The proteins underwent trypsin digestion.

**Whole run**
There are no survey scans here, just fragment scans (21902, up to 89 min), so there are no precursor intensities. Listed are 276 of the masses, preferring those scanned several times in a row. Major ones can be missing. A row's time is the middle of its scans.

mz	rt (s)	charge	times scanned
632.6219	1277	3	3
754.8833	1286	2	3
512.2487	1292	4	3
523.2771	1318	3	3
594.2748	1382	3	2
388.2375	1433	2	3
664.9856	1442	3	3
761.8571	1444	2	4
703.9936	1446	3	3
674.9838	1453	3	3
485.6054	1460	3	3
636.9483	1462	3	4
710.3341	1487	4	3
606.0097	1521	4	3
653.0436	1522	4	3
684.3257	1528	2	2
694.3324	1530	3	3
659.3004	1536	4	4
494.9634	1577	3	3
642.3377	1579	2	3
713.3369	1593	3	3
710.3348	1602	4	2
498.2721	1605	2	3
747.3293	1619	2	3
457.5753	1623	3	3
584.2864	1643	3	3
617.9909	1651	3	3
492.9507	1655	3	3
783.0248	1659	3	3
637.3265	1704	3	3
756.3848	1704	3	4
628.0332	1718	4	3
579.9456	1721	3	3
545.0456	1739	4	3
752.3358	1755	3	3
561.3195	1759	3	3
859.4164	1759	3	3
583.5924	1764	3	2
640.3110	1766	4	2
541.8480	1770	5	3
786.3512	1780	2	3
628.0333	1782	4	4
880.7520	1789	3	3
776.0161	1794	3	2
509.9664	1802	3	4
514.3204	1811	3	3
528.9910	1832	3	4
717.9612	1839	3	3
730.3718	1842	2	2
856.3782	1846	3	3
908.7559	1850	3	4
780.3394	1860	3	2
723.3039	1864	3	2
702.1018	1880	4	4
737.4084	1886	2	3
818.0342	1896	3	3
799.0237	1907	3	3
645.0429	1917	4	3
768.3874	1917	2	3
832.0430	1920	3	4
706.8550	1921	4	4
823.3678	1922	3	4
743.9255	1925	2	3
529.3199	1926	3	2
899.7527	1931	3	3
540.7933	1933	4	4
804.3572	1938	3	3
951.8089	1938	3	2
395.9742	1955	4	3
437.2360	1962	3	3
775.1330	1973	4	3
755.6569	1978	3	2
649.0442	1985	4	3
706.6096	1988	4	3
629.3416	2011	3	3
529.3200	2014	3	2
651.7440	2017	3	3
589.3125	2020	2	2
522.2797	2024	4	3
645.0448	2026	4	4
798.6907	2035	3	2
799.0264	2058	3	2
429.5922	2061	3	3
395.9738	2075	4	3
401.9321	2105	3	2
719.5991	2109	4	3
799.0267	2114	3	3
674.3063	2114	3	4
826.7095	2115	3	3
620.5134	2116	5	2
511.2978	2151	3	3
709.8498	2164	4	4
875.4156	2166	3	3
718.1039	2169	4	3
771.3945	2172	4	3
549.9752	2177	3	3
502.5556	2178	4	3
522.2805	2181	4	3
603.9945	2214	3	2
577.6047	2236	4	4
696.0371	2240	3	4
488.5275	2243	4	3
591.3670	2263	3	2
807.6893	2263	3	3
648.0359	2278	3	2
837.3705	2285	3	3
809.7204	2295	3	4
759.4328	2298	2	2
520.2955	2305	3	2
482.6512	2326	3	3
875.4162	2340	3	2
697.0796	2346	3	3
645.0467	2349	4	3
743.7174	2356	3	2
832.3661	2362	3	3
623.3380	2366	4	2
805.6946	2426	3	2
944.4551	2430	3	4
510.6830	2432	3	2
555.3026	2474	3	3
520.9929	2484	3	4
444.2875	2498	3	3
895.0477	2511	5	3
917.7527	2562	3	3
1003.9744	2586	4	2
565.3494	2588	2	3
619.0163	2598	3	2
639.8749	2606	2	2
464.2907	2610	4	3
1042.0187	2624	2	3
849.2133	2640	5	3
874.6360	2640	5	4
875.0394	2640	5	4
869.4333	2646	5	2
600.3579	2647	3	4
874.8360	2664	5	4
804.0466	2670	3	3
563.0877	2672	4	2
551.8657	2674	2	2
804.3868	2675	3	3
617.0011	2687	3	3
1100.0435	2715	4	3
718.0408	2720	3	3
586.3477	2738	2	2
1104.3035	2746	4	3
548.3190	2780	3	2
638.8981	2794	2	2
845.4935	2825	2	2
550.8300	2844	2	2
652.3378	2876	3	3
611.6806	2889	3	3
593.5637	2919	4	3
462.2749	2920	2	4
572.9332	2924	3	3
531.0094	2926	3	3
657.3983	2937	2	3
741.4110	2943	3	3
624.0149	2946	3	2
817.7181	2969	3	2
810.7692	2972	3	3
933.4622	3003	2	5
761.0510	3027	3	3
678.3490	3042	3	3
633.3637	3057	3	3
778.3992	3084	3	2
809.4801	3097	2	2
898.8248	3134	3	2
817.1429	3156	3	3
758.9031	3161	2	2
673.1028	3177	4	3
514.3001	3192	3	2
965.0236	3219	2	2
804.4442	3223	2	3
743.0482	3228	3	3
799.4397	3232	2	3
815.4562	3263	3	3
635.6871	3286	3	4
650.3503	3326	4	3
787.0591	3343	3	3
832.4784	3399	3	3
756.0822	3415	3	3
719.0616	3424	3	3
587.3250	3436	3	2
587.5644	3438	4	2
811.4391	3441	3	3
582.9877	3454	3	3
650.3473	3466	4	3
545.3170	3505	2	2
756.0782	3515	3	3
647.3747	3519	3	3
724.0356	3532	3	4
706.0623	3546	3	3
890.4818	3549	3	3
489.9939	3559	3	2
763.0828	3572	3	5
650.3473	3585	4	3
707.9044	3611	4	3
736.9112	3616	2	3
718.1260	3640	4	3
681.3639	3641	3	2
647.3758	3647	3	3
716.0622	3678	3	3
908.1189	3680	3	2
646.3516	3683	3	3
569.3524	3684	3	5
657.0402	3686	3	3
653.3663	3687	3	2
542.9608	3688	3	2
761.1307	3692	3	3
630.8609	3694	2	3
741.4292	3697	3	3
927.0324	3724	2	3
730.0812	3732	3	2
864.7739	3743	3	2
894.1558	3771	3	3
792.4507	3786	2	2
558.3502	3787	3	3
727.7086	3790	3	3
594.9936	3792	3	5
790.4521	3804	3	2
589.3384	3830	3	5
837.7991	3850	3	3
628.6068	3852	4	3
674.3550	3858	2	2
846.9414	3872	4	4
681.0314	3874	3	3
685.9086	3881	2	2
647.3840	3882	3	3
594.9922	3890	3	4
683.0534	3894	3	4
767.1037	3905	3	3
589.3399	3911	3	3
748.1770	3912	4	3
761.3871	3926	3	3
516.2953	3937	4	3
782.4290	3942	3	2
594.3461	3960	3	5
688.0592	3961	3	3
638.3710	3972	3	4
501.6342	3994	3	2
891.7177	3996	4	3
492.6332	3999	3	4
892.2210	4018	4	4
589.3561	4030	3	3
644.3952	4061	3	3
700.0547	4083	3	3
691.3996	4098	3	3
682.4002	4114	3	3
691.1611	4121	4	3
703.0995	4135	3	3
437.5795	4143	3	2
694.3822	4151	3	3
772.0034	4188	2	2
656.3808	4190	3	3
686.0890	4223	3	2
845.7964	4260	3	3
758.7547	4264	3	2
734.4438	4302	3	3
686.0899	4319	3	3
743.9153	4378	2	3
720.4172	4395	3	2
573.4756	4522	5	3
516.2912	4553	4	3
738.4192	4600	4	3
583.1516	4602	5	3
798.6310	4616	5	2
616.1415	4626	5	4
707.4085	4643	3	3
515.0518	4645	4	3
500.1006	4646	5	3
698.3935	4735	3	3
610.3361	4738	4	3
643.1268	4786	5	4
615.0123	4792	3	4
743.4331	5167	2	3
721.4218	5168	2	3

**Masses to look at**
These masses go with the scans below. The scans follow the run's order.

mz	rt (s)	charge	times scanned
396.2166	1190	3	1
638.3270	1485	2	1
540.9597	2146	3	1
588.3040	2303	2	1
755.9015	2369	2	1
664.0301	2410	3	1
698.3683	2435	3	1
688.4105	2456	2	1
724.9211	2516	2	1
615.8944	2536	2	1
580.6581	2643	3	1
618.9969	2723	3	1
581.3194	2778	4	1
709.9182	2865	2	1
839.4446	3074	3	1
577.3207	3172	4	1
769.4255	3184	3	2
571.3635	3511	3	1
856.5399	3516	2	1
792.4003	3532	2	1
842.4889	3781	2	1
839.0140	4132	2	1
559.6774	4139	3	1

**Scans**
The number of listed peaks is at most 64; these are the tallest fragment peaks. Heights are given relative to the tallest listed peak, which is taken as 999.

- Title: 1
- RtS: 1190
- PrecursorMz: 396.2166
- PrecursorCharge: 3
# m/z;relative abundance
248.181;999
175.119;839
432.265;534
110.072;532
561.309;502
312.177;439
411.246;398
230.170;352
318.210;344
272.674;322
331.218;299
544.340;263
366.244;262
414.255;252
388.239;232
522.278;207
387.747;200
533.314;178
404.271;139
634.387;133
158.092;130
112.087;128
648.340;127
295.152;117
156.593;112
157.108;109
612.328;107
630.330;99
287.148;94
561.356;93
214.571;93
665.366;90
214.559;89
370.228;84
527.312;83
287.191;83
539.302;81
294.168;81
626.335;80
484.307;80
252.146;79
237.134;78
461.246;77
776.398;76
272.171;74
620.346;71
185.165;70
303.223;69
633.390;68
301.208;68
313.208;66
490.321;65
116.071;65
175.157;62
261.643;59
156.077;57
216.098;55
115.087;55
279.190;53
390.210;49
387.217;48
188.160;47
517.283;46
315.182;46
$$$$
Marked peaks: 175.12 y1 +R, 312.18 y2 +H, 156.59 y2²⁺, 411.25 y3 +V, 539.30 y4 +Q, 626.34 y5 +S, 331.22 b1 +(tmt)-T, 432.27 b2 +T, 561.31 b3 +E, 648.34 b4 +S, 776.40 b5 +Q, 157.11 y1-H2O, 158.09 y1-NH3, 294.17 y2-H2O, 295.15 y2-NH3, 522.28 y4-NH3, 261.64 y4-NH3²⁺, 414.26 b2-H2O, 630.33 b4-H2O, 303.22 a1, 404.27 a2, 533.31 a3, 620.35 a4, 390.21 precursor-H2O³⁺, 216.10 SQ internal, 237.13 VH internal, 110.07 Imm-H, 112.09 Imm-R-NH3, 230.17 whole tag
Plausible peptides:
1. (tmt)-TTESQVHR 0.99

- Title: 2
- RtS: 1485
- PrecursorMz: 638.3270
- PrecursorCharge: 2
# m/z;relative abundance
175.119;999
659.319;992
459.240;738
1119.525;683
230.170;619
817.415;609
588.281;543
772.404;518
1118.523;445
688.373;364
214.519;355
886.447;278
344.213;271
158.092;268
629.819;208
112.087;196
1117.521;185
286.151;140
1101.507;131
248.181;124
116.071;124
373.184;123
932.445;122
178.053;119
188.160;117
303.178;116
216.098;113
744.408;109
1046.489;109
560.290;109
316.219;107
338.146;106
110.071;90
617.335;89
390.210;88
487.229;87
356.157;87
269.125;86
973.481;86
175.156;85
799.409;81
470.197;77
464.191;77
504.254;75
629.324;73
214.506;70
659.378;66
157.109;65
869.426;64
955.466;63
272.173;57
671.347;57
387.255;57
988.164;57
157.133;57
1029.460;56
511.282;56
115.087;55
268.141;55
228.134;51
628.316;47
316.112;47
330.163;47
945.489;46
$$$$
Marked peaks: 175.12 y1 +R, 303.18 y2 +Q, 390.21 y3 +S, 504.25 y4 +N, 617.34 y5 +L, 688.37 y6 +A, 817.42 y7 +E, 932.45 y8 +D, 344.21 b1 +(tmt)-N, 459.24 b2 +D, 588.28 b3 +E, 659.32 b4 +A, 772.40 b5 +L, 886.45 b6 +N, 973.48 b7 +S, 157.11 y1-H2O, 158.09 y1-NH3, 286.15 y2-NH3, 373.18 y3-NH3, 487.23 y4-NH3, 671.35 y6-NH3, 799.41 y7-H2O, 869.43 b6-NH3, 955.47 b7-H2O, 316.22 a1, 560.29 a3, 744.41 a5, 945.49 a7, 629.32 precursor-H2O²⁺, 629.82 precursor-NH3²⁺, 216.10 SQ internal, 228.13 LN internal, 316.11 DEA internal, 112.09 Imm-R-NH3, 230.17 whole tag
Plausible peptides:
1. (tmt)-NDEALNSQR 0.99

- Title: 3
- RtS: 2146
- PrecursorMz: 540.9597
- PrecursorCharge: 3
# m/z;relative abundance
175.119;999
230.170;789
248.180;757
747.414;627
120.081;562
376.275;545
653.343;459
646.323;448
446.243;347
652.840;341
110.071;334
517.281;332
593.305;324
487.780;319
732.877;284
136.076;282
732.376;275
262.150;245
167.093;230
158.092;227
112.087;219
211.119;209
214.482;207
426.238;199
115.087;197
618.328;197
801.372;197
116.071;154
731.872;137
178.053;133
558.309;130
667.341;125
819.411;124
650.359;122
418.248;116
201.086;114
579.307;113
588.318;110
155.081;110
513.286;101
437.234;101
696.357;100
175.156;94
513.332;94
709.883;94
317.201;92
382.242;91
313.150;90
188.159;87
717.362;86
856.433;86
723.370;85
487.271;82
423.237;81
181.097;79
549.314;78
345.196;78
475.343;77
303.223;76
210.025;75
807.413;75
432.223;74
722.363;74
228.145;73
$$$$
Marked peaks: 175.12 y1 +R, 549.31 y4 +NFI, 650.36 y5 +T, 747.41 y6 +P, 487.78 y8²⁺ +AR, 317.20 b1 +(tmt)-S, 446.24 b2 +E, 517.28 b3 +A, 646.32 b4 +E, 717.36 b5 +A, 437.23 b6²⁺ +R, 593.31 b9²⁺ +PTN, 158.09 y1-NH3, 579.31 y10-NH3²⁺, 856.43 b6-NH3, 418.25 a2, 618.33 a4, 313.15 PTN internal, 112.09 Imm-R-NH3, 120.08 Imm-F, 230.17 whole tag
Plausible peptides:
1. (tmt)-SEAEARPTNFIR picked at isotope +1 0.90

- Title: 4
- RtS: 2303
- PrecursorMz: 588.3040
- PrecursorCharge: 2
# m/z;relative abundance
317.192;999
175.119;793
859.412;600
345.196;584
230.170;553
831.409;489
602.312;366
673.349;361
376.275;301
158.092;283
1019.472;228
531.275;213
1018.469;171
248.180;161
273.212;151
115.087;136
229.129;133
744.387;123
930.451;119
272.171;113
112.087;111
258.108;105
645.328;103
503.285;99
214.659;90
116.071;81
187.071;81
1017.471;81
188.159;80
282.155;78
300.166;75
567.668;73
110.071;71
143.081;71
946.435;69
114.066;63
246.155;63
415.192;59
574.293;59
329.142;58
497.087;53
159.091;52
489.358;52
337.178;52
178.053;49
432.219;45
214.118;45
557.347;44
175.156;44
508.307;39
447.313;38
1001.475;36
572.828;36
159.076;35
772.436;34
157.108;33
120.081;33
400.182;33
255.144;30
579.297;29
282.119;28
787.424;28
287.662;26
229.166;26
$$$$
Marked peaks: 175.12 y1 +R, 246.16 y2 +A, 317.19 y3 +A, 432.22 y4 +D, 574.29 y6 +AA, 645.33 y7 +A, 831.41 y8 +W, 345.20 b1 +(tmt)-D, 531.28 b2 +W, 602.31 b3 +A, 673.35 b4 +A, 744.39 b5 +A, 859.41 b6 +D, 930.45 b7 +A, 157.11 y1-H2O, 158.09 y1-NH3, 229.13 y2-NH3, 300.17 y3-NH3, 415.19 y4-NH3, 503.29 a2, 579.30 precursor-H2O²⁺, 115.09 AA-CO internal, 143.08 AA internal, 159.08 AD-CO internal, 187.07 AD internal, 214.12 AAA internal, 258.11 AAD internal, 329.14 AAAD internal, 112.09 Imm-R-NH3, 159.09 Imm-W, 230.17 whole tag
Plausible peptides:
1. (tmt)-DWAAADAAR 0.99

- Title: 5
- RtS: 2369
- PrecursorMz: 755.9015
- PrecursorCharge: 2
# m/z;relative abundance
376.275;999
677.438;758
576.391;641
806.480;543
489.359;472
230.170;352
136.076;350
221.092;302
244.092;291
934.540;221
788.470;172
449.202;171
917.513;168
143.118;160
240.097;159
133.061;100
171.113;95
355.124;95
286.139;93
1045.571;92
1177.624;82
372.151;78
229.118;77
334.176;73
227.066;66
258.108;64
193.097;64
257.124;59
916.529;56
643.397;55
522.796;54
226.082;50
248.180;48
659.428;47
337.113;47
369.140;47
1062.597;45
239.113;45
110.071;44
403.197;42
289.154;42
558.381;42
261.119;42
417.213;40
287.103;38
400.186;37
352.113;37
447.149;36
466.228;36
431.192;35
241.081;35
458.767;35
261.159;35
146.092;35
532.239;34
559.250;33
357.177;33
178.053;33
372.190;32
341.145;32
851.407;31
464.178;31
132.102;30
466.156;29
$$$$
Marked peaks: 376.28 y1 +K(tmt), 489.36 y2 +L, 576.39 y3 +S, 677.44 y4 +T, 806.48 y5 +E, 934.54 y6 +Q, 1062.60 y7 +Q, 1177.62 y8 +D, 221.09 b2 +YG, 334.18 b3 +I, 449.20 b4 +D, 558.38 y3-H2O, 659.43 y4-H2O, 788.47 y5-H2O, 916.53 y6-H2O, 917.51 y6-NH3, 458.77 y6-H2O²⁺, 1045.57 y7-NH3, 522.80 y7-H2O²⁺, 431.19 b4-H2O, 559.25 b5-H2O, 193.10 a2, 143.12 GI-CO internal, 171.11 GI internal, 229.12 ID internal, 240.10 QE-H2O internal, 244.09 DQ internal, 257.12 QQ internal, 258.11 QE internal, 286.14 GID internal, 357.18 IDQ internal, 372.15 DQQ internal, 136.08 Imm-Y, 230.17 whole tag
Plausible peptides:
1. YGIDQQETSLK(tmt) 0.99

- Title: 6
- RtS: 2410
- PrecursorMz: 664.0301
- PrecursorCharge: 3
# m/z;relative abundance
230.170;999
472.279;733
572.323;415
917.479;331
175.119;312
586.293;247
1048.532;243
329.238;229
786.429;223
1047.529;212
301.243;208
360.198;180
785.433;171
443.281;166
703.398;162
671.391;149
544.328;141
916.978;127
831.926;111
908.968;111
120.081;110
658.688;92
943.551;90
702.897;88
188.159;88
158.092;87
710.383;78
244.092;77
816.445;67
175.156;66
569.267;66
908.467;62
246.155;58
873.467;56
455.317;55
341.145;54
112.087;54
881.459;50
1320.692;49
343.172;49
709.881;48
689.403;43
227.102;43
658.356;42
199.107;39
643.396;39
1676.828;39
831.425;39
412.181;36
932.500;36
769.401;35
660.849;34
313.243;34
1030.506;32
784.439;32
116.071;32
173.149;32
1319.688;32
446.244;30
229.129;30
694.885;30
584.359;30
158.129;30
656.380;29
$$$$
Marked peaks: 175.12 y1 +R, 246.16 y2 +A, 360.20 y3 +N, 586.29 y5 +PE, 943.55 y6 +K(tmt), 472.28 y6²⁺, 1319.69 y9 +NFD, 709.88 y10²⁺ +V, 831.43 y12²⁺ +NE, 329.24 b1 +(tmt)-V, 443.28 b2 +N, 572.32 b3 +E, 671.39 b4 +V, 785.43 b5 +N, 932.50 b6 +F, 1047.53 b7 +D, 702.90 b8²⁺ +K(tmt), 158.09 y1-NH3, 229.13 y2-NH3, 343.17 y3-NH3, 569.27 y5-NH3, 1030.51 b7-NH3, 301.24 a1, 544.33 a3, 643.40 a4, 658.36 precursor-NH3³⁺, 199.11 PE-CO internal, 227.10 PE internal, 244.09 NE internal, 341.15 PEN internal, 412.18 PENA internal, 455.32 K(tmt)P internal, 584.36 K(tmt)PE internal, 112.09 Imm-R-NH3, 120.08 Imm-F, 230.17 whole tag, 658.69 precursor-NH3³⁺ M+1, 710.38 y10²⁺ M+1, 1048.53 b7 M+1, 1320.69 y9 M+1
Plausible peptides:
1. (tmt)-VNEVNFDK(tmt)PENAR 0.99

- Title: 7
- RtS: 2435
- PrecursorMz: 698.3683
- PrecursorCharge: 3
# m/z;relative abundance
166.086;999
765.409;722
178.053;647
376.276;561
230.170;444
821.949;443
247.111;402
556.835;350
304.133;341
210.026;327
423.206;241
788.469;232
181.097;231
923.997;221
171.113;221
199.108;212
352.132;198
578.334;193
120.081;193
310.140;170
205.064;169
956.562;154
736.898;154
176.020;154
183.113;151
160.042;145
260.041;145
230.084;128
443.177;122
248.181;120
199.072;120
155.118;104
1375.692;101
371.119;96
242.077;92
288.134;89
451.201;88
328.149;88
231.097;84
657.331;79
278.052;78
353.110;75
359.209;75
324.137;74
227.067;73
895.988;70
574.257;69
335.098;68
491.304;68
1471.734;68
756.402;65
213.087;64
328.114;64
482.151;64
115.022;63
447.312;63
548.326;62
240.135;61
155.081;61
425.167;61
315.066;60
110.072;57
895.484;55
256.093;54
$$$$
Marked peaks: 376.28 y1 +K(tmt), 491.30 y2 +D, 578.33 y3 +S, 788.47 y5 +PI, 956.56 y7 +PA, 556.84 y8²⁺ +R, 736.90 y12²⁺, 765.41 y13²⁺ +G, 821.95 y14²⁺ +I, 895.48 y15²⁺ +F, 924.00 y16²⁺ +G, 247.11 b2 +VM(ox), 304.13 b3 +G, 451.20 b4 +F, 548.33 y8-NH3²⁺, 756.40 y13-H2O²⁺, 183.11 b2-CH4SO, 240.14 b3-CH4SO, 423.21 a4, 352.13 M(ox)GF internal, 120.08 Imm-F, 230.17 whole tag, 895.99 y15²⁺ M+1
Plausible peptides:
1. VM(ox)GFIGGTSDRPAPISDK(tmt) 0.99

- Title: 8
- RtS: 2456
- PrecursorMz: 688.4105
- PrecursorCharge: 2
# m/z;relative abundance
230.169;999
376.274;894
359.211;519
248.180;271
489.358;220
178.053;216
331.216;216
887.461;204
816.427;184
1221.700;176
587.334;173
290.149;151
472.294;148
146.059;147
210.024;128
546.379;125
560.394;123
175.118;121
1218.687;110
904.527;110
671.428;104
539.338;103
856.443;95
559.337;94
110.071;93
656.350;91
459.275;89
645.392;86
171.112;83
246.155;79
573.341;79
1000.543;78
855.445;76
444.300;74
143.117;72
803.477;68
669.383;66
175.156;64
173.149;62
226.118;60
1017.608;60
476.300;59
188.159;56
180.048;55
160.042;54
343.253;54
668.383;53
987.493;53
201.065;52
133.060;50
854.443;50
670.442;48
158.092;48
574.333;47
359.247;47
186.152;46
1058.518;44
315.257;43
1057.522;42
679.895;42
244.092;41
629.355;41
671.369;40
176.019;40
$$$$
Marked peaks: 376.27 y1 +K(tmt), 489.36 y2 +I, 560.39 y3 +A, 803.48 y5 +DQ, 904.53 y6 +T, 1017.61 y7 +I, 359.21 b1 +(tmt)-E, 472.29 b2 +I, 573.34 b3 +T, 816.43 b5 +DQ, 887.46 b6 +A, 1000.54 b7 +I, 359.25 y1-NH3, 670.44 y4-H2O, 671.43 y4-NH3, 331.22 a1, 444.30 a2, 679.90 precursor-NH3²⁺, 230.17 whole tag
Plausible peptides:
1. (tmt)-EITDQAIK(tmt) 0.80
2. anything else 0.20

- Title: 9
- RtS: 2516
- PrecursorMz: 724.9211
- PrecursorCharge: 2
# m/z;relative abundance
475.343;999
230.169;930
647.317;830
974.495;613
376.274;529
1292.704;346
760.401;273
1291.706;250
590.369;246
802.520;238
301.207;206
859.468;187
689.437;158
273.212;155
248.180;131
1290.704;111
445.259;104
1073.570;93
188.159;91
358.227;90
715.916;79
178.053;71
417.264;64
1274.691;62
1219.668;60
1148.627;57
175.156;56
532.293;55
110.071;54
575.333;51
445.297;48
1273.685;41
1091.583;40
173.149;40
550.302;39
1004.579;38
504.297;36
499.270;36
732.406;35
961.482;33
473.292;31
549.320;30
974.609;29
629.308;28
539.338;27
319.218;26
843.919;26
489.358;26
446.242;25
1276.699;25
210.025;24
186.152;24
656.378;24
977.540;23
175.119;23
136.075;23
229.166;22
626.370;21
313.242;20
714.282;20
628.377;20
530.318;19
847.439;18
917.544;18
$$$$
Marked peaks: 376.27 y1 +K(tmt), 475.34 y2 +V, 590.37 y3 +D, 689.44 y4 +V, 802.52 y5 +I, 917.54 y6 +D, 1004.58 y7 +S, 1148.63 y9 +GS, 301.21 b1 +(tmt)-A, 358.23 b2 +G, 445.26 b3 +S, 532.29 b4 +S, 647.32 b5 +D, 760.40 b6 +I, 859.47 b7 +V, 974.50 b8 +D, 1073.57 b9 +V, 629.31 b5-H2O, 273.21 a1, 417.26 a3, 504.30 a4, 732.41 a6, 715.92 precursor-H2O²⁺, 230.17 whole tag
Plausible peptides:
1. (tmt)-AGSSDIVDVK(tmt) 0.99

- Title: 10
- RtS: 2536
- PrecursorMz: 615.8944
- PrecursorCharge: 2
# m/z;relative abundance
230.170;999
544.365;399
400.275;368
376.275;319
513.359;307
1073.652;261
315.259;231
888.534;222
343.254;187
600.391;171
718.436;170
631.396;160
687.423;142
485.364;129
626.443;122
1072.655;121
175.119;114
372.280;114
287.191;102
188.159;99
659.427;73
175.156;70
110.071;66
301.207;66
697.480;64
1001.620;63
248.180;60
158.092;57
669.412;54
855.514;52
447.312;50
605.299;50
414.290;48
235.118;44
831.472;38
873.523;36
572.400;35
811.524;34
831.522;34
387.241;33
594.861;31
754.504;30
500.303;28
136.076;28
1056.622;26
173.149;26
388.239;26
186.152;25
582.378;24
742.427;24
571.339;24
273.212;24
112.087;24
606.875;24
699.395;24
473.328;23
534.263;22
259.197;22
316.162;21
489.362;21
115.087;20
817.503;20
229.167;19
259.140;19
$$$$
Marked peaks: 376.28 y1 +K(tmt), 447.31 y2 +A, 544.37 y3 +P, 631.40 y4 +S, 888.53 y7 +GLS, 343.25 b1 +(tmt)-I, 400.28 b2 +G, 513.36 b3 +L, 600.39 b4 +S, 687.42 b5 +S, 855.51 b7 +PA, 582.38 b4-H2O, 669.41 b5-H2O, 315.26 a1, 372.28 a2, 485.36 a3, 572.40 a4, 659.43 a5, 230.17 whole tag
Plausible peptides:
1. (tmt)-IGLSSPAK(tmt) 0.99

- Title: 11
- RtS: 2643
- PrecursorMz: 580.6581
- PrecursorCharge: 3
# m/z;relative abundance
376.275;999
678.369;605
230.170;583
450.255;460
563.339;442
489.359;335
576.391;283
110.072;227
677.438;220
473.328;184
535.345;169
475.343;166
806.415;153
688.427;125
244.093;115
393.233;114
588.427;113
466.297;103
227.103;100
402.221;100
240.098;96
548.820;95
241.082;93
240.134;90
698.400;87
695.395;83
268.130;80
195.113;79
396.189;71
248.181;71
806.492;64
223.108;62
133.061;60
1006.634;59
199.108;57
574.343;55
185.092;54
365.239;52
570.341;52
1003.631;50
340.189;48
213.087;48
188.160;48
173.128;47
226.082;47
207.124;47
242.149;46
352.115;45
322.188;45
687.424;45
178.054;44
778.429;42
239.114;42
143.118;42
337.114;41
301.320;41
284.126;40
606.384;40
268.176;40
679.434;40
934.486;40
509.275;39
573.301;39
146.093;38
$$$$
Relative to scan 5, this peptide measures about 229.16 Da heavier. Recurring here: that scan's y1, y2, y3 and y4. Shifted by that mass: scan 5's b2 to 450.26, b3 to 563.34, b4 to 678.37.
Marked peaks: 376.28 y1 +K(tmt), 489.36 y2 +L, 576.39 y3 +S, 677.44 y4 +T, 393.23 b1 +(tmt)-Y, 450.26 b2 +G, 563.34 b3 +I, 678.37 b4 +D, 934.49 b6 +QQ, 365.24 a1, 535.35 a3, 244.09 DQ internal, 230.17 whole tag
Plausible peptides:
1. (tmt)-YGIDQQETSLK(tmt) 0.99

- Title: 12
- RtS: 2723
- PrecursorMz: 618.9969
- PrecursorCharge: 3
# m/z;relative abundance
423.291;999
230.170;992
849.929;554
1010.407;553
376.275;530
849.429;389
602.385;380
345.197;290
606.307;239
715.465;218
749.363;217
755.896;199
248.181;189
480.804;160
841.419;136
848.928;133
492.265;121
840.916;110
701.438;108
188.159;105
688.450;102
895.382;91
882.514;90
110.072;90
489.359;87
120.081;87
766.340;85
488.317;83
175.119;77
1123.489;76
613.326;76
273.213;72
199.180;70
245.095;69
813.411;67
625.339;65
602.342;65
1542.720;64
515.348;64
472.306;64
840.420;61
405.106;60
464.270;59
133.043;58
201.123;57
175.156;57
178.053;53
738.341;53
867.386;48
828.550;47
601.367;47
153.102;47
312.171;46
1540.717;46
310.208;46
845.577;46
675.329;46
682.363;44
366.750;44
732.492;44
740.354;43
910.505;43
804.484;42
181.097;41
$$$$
Marked peaks: 376.28 y1 +K(tmt), 310.21 y3²⁺ +SR, 732.49 y4 +I, 366.75 y4²⁺, 845.58 y5 +I, 423.29 y5²⁺, 480.80 y6²⁺ +D, 625.34 y8²⁺ +C(cam)E, 682.36 y9²⁺ +N, 755.90 y10²⁺ +F, 345.20 b1 +(tmt)-D, 492.27 b2 +F, 606.31 b3 +N, 766.34 b4 +C(cam), 895.38 b5 +E, 1010.41 b6 +D, 1123.49 b7 +I, 740.35 b10²⁺ +ISR, 515.35 y2-NH3, 602.39 y3-NH3, 715.47 y4-NH3, 828.55 y5-NH3, 464.27 a2, 738.34 a4, 867.39 a5, 613.33 precursor-NH3³⁺, 201.12 IS internal, 405.11 C(cam)ED internal, 120.08 Imm-F, 133.04 Imm-C(cam), 230.17 whole tag
Plausible peptides:
1. (tmt)-DFNC(cam)EDIISRK(tmt) 0.99

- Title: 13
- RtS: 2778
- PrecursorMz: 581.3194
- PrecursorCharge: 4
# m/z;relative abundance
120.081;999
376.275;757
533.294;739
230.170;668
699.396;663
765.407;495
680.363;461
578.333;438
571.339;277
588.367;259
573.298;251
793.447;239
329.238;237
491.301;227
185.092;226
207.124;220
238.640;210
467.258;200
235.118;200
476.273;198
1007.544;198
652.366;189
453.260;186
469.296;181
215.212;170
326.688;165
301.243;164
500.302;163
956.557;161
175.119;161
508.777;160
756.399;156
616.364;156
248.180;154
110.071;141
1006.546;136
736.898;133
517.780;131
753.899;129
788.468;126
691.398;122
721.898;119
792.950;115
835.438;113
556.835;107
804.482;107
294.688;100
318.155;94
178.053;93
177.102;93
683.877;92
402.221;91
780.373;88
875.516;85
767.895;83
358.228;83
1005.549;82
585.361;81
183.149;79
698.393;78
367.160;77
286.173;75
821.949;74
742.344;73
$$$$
Compared with scan 7, the neutral mass is about 229.17 Da heavier. Shared peaks include scan 7's y2, y3, y5, y7, y8²⁺, y12²⁺, y13²⁺ and y14²⁺. Shifted by that mass: that scan's b2 to 476.27, b3 to 533.29, b4 to 680.36.
Marked peaks: 376.28 y1 +K(tmt), 491.30 y2 +D, 578.33 y3 +S, 788.47 y5 +PI, 956.56 y7 +PA, 556.84 y8²⁺ +R, 736.90 y12²⁺, 765.41 y13²⁺ +G, 821.95 y14²⁺ +I, 329.24 b1 +(tmt)-V, 476.27 b2 +M(ox), 533.29 b3 +G, 680.36 b4 +F, 793.45 b5 +I, 767.90 b13²⁺, 756.40 y13-H2O²⁺, 469.30 b3-CH4SO, 616.36 b4-CH4SO, 301.24 a1, 652.37 a4, 120.08 Imm-F, 230.17 whole tag
Plausible peptides:
1. (tmt)-VM(ox)GFIGGTSDRPAPISDK(tmt) 0.99

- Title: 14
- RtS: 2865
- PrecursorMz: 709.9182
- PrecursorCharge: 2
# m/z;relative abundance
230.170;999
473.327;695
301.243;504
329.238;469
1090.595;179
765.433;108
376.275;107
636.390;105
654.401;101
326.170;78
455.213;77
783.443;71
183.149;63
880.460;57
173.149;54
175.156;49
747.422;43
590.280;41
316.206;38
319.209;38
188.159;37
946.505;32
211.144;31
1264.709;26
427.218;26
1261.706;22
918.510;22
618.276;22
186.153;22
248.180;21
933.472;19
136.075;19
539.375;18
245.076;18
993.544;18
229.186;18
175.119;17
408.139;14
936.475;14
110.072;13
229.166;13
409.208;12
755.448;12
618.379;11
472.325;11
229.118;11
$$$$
Marked peaks: 376.28 y1 +K(tmt), 473.33 y2 +P, 636.39 y3 +Y, 765.43 y4 +E, 880.46 y5 +D, 993.54 y6 +L, 1090.60 y7 +P, 329.24 b1 +(tmt)-V, 539.38 b3 +PL, 654.40 b4 +D, 783.44 b5 +E, 946.51 b6 +Y, 618.38 y3-H2O, 747.42 y4-H2O, 301.24 a1, 755.45 a5, 918.51 a6, 183.15 PL-CO internal, 211.14 PL internal, 229.12 LD internal, 245.08 DE internal, 326.17 PLD internal, 408.14 DEY internal, 455.21 PLDE internal, 618.28 PLDEY internal, 136.08 Imm-Y, 230.17 whole tag
Plausible peptides:
1. (tmt)-VPLDEYPK(tmt) 0.99

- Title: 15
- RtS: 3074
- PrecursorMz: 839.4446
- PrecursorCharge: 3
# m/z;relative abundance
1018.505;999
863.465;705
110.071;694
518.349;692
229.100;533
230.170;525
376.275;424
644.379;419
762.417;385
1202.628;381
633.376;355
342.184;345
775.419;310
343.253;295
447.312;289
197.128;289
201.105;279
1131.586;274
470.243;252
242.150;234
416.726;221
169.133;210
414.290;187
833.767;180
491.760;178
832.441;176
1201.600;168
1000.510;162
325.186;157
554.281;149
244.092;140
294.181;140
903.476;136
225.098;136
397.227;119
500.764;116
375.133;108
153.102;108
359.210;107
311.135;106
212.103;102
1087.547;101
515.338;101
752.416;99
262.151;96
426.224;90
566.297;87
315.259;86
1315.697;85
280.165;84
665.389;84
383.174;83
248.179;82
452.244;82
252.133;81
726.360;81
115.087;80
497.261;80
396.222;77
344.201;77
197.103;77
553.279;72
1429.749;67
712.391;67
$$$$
Marked peaks: 376.28 y1 +K(tmt), 447.31 y2 +A, 518.35 y3 +A, 633.38 y4 +D, 762.42 y5 +E, 863.47 y6 +T, 500.76 y7²⁺ +H, 1087.55 y8 +S, 1201.60 y9 +N, 343.25 b1 +(tmt)-L, 414.29 b2 +A, 515.34 b3 +T, 644.38 b4 +E, 775.42 b5 +M, 832.44 b6 +G, 903.48 b7 +A, 1018.51 b8 +D, 1131.59 b9 +L, 1202.63 b10 +A, 1315.70 b11 +I, 1429.75 b12 +N, 491.76 y7-H2O²⁺, 315.26 a1, 833.77 precursor-NH3³⁺, 197.10 SH-CO internal, 225.10 SH internal, 244.09 GAD internal, 375.13 MGAD internal, 110.07 Imm-H, 230.17 whole tag
Plausible peptides:
1. (tmt)-LATEMGADLAINSHTEDAAK(tmt) 0.99

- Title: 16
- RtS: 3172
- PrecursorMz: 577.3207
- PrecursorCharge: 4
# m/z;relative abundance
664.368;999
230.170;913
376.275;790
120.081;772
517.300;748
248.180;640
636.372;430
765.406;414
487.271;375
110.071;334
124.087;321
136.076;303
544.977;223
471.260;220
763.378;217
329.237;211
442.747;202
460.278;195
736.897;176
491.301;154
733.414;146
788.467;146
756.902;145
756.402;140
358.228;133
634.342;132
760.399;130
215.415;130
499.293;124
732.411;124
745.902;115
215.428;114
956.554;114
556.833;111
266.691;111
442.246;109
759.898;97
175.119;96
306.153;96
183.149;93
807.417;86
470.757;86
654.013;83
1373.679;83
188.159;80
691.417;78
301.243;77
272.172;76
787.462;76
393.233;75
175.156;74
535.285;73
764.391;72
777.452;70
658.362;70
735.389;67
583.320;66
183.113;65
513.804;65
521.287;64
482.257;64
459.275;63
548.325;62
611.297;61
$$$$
Compared with scan 13, the neutral mass is about 15.99 Da lighter. The peaks in common include scan 13's b1, y1, y2, y5, y7, y8²⁺, y12²⁺ and y13²⁺. Shifted by that mass, divided by the ion's charge: scan 13's b2 to 460.28, b3 to 517.30, b4 to 664.37, b5 to 777.45, b13²⁺ to 759.90.
Marked peaks: 376.28 y1 +K(tmt), 491.30 y2 +D, 691.42 y4 +IS, 788.47 y5 +P, 956.55 y7 +PA, 556.83 y8²⁺ +R, 736.90 y12²⁺, 765.41 y13²⁺ +G, 329.24 b1 +(tmt)-V, 460.28 b2 +M, 517.30 b3 +G, 664.37 b4 +F, 777.45 b5 +I, 759.90 b13²⁺, 548.33 y8-NH3²⁺, 756.40 y13-H2O²⁺, 499.29 b3-H2O, 301.24 a1, 636.37 a4, 120.08 Imm-F, 230.17 whole tag, 756.90 y13-H2O²⁺ M+1, 760.40 b13²⁺ M+1
Plausible peptides:
1. (tmt)-VMGFIGGTSDRPAPISDK(tmt) 0.99

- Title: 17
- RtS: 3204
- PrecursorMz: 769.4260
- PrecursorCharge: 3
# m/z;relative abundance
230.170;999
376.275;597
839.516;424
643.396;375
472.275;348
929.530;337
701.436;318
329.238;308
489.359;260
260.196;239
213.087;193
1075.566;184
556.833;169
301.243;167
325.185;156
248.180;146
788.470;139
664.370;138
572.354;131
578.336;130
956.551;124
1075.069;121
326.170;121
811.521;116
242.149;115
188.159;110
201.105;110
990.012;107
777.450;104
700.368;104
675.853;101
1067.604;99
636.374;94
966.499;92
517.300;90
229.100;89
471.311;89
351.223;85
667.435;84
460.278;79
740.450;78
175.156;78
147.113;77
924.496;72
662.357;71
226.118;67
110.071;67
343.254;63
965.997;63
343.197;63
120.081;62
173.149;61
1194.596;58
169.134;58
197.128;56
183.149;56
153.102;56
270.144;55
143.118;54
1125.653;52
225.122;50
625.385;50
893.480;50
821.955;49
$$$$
Same neutral mass as scan 16, in a different charge state. Recurring here: scan 16's b2, b3, b4, b5, y1, y5, y7 and y8²⁺.
Marked peaks: 376.28 y1 +K(tmt), 578.34 y3 +SD, 788.47 y5 +PI, 956.55 y7 +PA, 556.83 y8²⁺ +R, 821.96 y14²⁺, 329.24 b1 +(tmt)-V, 460.28 b2 +M, 517.30 b3 +G, 664.37 b4 +F, 777.45 b5 +I, 1194.60 b10, 675.85 b11²⁺ +R, 966.00 b17²⁺, 301.24 a1, 636.37 a4, 120.08 Imm-F, 230.17 whole tag, 966.50 b17²⁺ M+1
Plausible peptides:
1. (tmt)-VMGFIGGTSDRPAPISDK(tmt) 0.99

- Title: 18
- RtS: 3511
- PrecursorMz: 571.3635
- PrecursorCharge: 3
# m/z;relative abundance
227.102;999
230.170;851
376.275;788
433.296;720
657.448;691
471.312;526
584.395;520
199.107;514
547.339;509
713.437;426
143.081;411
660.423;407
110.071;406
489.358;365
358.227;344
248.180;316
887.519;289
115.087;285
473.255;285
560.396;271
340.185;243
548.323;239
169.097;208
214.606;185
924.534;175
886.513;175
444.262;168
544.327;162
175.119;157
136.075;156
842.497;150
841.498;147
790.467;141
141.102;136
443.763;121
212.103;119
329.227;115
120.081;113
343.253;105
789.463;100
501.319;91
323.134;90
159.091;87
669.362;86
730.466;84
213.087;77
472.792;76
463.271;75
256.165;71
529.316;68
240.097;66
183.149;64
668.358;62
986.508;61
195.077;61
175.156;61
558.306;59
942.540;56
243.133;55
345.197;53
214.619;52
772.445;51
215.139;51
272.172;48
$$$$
Marked peaks: 376.28 y1 +K(tmt), 489.36 y2 +I, 560.40 y3 +A, 657.45 y4 +P, 329.23 y4²⁺, 358.23 b1 +(tmt)-Q, 471.31 b2 +L, 584.40 b3 +L, 713.44 b4 +E, 841.50 b5 +Q, 942.54 b6 +T, 924.53 b6-H2O, 230.17 whole tag, 842.50 b5 M+1
Plausible peptides:
1. (tmt)-QLLEQTLPAIK(tmt) 0.99

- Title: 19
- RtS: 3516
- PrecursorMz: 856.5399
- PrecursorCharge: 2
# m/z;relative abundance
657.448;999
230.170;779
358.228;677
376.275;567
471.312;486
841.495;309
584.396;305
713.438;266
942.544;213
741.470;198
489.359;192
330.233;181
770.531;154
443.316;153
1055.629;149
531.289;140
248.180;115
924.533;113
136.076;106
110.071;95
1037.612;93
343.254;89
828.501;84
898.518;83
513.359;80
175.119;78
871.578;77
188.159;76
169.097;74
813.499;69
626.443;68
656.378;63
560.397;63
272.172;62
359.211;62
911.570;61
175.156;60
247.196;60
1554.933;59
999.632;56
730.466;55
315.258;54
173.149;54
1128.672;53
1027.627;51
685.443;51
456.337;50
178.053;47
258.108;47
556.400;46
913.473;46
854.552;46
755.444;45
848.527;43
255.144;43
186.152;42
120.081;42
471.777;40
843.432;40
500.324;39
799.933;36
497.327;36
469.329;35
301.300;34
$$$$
The same neutral mass as scan 18, at another charge and at about the same time. Shared peaks include that scan's b3, b4, b5, b6, y1, y2, y3 and y4.
Marked peaks: 376.28 y1 +K(tmt), 489.36 y2 +I, 560.40 y3 +A, 657.45 y4 +P, 770.53 y5 +L, 871.58 y6 +T, 999.63 y7 +Q, 500.32 y7²⁺, 1128.67 y8 +E, 358.23 b1 +(tmt)-Q, 471.31 b2 +L, 584.40 b3 +L, 713.44 b4 +E, 841.50 b5 +Q, 942.54 b6 +T, 1055.63 b7 +L, 854.55 y6-NH3, 924.53 b6-H2O, 1037.61 b7-H2O, 330.23 a1, 443.32 a2, 556.40 a3, 685.44 a4, 813.50 a5, 1027.63 a7, 169.10 PA internal, 258.11 EQ internal, 230.17 whole tag
Plausible peptides:
1. (tmt)-QLLEQTLPAIK(tmt) 0.99

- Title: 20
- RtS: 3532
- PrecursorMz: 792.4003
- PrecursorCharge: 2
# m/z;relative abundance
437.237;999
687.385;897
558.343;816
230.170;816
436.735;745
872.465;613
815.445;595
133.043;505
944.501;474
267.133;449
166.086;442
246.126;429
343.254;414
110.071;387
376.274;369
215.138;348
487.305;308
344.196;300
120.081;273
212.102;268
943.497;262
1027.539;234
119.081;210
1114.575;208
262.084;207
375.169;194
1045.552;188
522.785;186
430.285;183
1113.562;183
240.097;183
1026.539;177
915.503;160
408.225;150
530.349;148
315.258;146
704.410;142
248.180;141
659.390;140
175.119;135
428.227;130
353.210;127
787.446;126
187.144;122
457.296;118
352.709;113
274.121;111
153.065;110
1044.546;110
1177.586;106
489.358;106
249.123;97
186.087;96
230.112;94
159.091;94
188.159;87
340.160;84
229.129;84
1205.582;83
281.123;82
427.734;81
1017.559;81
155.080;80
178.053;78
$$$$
Marked peaks: 166.09 y1 +F, 267.13 y2 +T, 343.25 b1 +(tmt)-L, 430.29 b2 +S, 487.31 b3 +G, 558.34 b4 +A, 687.39 b5 +E, 815.45 b6 +Q, 872.47 b7 +G, 943.50 b8 +A, 1044.55 b9 +T, 249.12 y2-H2O, 1026.54 b9-H2O, 315.26 a1, 530.35 a4, 659.39 a5, 787.45 a6, 915.50 a8, 212.10 GAT-H2O internal, 230.11 GAT internal, 375.17 TC(cam)I internal, 120.08 Imm-F, 133.04 Imm-C(cam), 230.17 whole tag
Plausible peptides:
1. (tmt)-LSGAEQGATC(cam)ITF 0.99

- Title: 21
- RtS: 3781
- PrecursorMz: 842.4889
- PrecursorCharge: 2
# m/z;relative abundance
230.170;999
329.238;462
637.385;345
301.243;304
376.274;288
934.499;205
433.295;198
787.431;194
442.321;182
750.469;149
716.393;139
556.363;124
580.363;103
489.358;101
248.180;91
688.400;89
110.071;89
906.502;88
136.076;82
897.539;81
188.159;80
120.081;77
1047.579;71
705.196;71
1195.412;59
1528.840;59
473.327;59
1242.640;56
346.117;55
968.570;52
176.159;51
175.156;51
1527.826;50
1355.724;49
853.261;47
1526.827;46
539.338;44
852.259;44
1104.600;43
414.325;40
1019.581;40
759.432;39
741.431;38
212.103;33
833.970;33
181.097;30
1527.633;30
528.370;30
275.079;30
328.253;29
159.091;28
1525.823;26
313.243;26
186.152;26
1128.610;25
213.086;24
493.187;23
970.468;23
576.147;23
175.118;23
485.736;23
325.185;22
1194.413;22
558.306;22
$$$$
Marked peaks: 376.27 y1 +K(tmt), 433.30 y2 +G, 580.36 y3 +F, 637.39 y4 +G, 750.47 y5 +I, 897.54 y6 +F, 968.57 y7 +A, 1128.61 y8 +C(cam), 1242.64 y9 +N, 1355.72 y10 +I, 329.24 b1 +(tmt)-V, 442.32 b2 +I, 556.36 b3 +N, 716.39 b4 +C(cam), 787.43 b5 +A, 934.50 b6 +F, 1047.58 b7 +I, 1104.60 b8 +G, 539.34 b3-NH3, 301.24 a1, 414.33 a2, 528.37 a3, 688.40 a4, 759.43 a5, 906.50 a6, 1019.58 a7, 833.97 precursor-NH3²⁺, 275.08 NC(cam) internal, 346.12 NC(cam)A internal, 493.19 NC(cam)AF internal, 120.08 Imm-F, 230.17 whole tag
Plausible peptides:
1. (tmt)-VINC(cam)AFIGFGK(tmt) 0.99

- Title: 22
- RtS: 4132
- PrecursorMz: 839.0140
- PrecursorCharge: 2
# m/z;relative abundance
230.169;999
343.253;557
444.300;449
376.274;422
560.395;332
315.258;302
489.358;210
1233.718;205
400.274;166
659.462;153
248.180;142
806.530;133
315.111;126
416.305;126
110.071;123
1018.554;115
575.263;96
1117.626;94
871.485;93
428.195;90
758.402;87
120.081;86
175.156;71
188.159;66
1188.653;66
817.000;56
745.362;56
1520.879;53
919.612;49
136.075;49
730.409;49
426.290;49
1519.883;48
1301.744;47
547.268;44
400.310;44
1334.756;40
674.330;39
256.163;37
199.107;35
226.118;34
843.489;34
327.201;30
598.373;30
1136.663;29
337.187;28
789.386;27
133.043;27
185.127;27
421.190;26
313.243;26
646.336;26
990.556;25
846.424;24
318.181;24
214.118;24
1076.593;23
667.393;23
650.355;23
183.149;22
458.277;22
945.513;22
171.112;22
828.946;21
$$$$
Marked peaks: 376.27 y1 +K(tmt), 489.36 y2 +L, 560.40 y3 +A, 659.46 y4 +V, 806.53 y5 +F, 919.61 y6 +L, 1136.66 y8 +GC(cam), 1233.72 y9 +P, 1334.76 y10 +T, 343.25 b1 +(tmt)-L, 444.30 b2 +T, 598.37 b4 +PG, 758.40 b5 +C(cam), 871.49 b6 +L, 1018.55 b7 +F, 1117.63 b8 +V, 1188.65 b9 +A, 1301.74 b10 +L, 426.29 b2-H2O, 315.26 a1, 416.31 a2, 730.41 a5, 843.49 a6, 990.56 a7, 171.11 VA internal, 185.13 AL internal, 199.11 TP internal, 315.11 PGC(cam) internal, 318.18 FVA internal, 421.19 C(cam)LF internal, 428.20 PGC(cam)L internal, 575.26 PGC(cam)LF internal, 674.33 PGC(cam)LFV internal, 120.08 Imm-F, 133.04 Imm-C(cam), 230.17 whole tag
Plausible peptides:
1. (tmt)-LTPGC(cam)LFVALK(tmt) 0.98

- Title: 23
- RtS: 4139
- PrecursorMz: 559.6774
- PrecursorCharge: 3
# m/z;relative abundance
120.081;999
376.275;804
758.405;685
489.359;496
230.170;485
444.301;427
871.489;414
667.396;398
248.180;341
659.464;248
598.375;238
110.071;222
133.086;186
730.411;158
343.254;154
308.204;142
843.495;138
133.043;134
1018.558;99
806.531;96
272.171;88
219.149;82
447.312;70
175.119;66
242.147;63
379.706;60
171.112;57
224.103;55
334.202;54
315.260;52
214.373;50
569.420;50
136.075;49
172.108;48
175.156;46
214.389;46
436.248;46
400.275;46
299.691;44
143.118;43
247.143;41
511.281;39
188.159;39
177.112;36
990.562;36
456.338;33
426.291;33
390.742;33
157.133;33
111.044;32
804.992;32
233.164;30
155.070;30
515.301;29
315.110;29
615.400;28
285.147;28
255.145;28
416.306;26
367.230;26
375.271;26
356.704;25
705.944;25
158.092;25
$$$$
The same neutral mass as scan 22, in a different charge state and at about the same time. Recurring here: scan 22's b4, b5, b6, b7, y1, y2, y4 and y5.
Marked peaks: 376.28 y1 +K(tmt), 489.36 y2 +L, 659.46 y4 +VA, 806.53 y5 +F, 343.25 b1 +(tmt)-L, 444.30 b2 +T, 598.38 b4 +PG, 758.41 b5 +C(cam), 871.49 b6 +L, 1018.56 b7 +F, 426.29 b2-H2O, 315.26 a1, 416.31 a2, 730.41 a5, 843.50 a6, 990.56 a7, 143.12 VA-CO internal, 171.11 VA internal, 219.15 FV-CO internal, 247.14 FV internal, 315.11 PGC(cam) internal, 120.08 Imm-F, 133.04 Imm-C(cam), 230.17 whole tag
Plausible peptides:
1. (tmt)-LTPGC(cam)LFVALK(tmt) 0.98

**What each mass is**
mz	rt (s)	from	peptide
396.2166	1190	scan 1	(tmt)-TTESQVHR
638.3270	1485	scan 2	(tmt)-NDEALNSQR
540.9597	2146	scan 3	(tmt)-SEAEARPTNFIR picked at isotope +1
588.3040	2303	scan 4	(tmt)-DWAAADAAR
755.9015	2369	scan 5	YGIDQQETSLK(tmt)
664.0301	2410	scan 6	(tmt)-VNEVNFDK(tmt)PENAR
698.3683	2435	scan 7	VM(ox)GFIGGTSDRPAPISDK(tmt)
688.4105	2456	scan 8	(tmt)-EITDQAIK(tmt) (uncertain)
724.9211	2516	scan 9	(tmt)-AGSSDIVDVK(tmt)
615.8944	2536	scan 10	(tmt)-IGLSSPAK(tmt)
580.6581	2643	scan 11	(tmt)-YGIDQQETSLK(tmt)
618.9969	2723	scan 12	(tmt)-DFNC(cam)EDIISRK(tmt)
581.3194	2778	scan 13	(tmt)-VM(ox)GFIGGTSDRPAPISDK(tmt)
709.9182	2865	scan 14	(tmt)-VPLDEYPK(tmt)
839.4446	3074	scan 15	(tmt)-LATEMGADLAINSHTEDAAK(tmt)
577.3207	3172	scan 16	(tmt)-VMGFIGGTSDRPAPISDK(tmt)
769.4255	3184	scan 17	(tmt)-VMGFIGGTSDRPAPISDK(tmt)
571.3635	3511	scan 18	(tmt)-QLLEQTLPAIK(tmt)
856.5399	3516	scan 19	(tmt)-QLLEQTLPAIK(tmt)
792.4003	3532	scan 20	(tmt)-LSGAEQGATC(cam)ITF
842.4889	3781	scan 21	(tmt)-VINC(cam)AFIGFGK(tmt)
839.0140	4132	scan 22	(tmt)-LTPGC(cam)LFVALK(tmt)
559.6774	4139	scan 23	(tmt)-LTPGC(cam)LFVALK(tmt)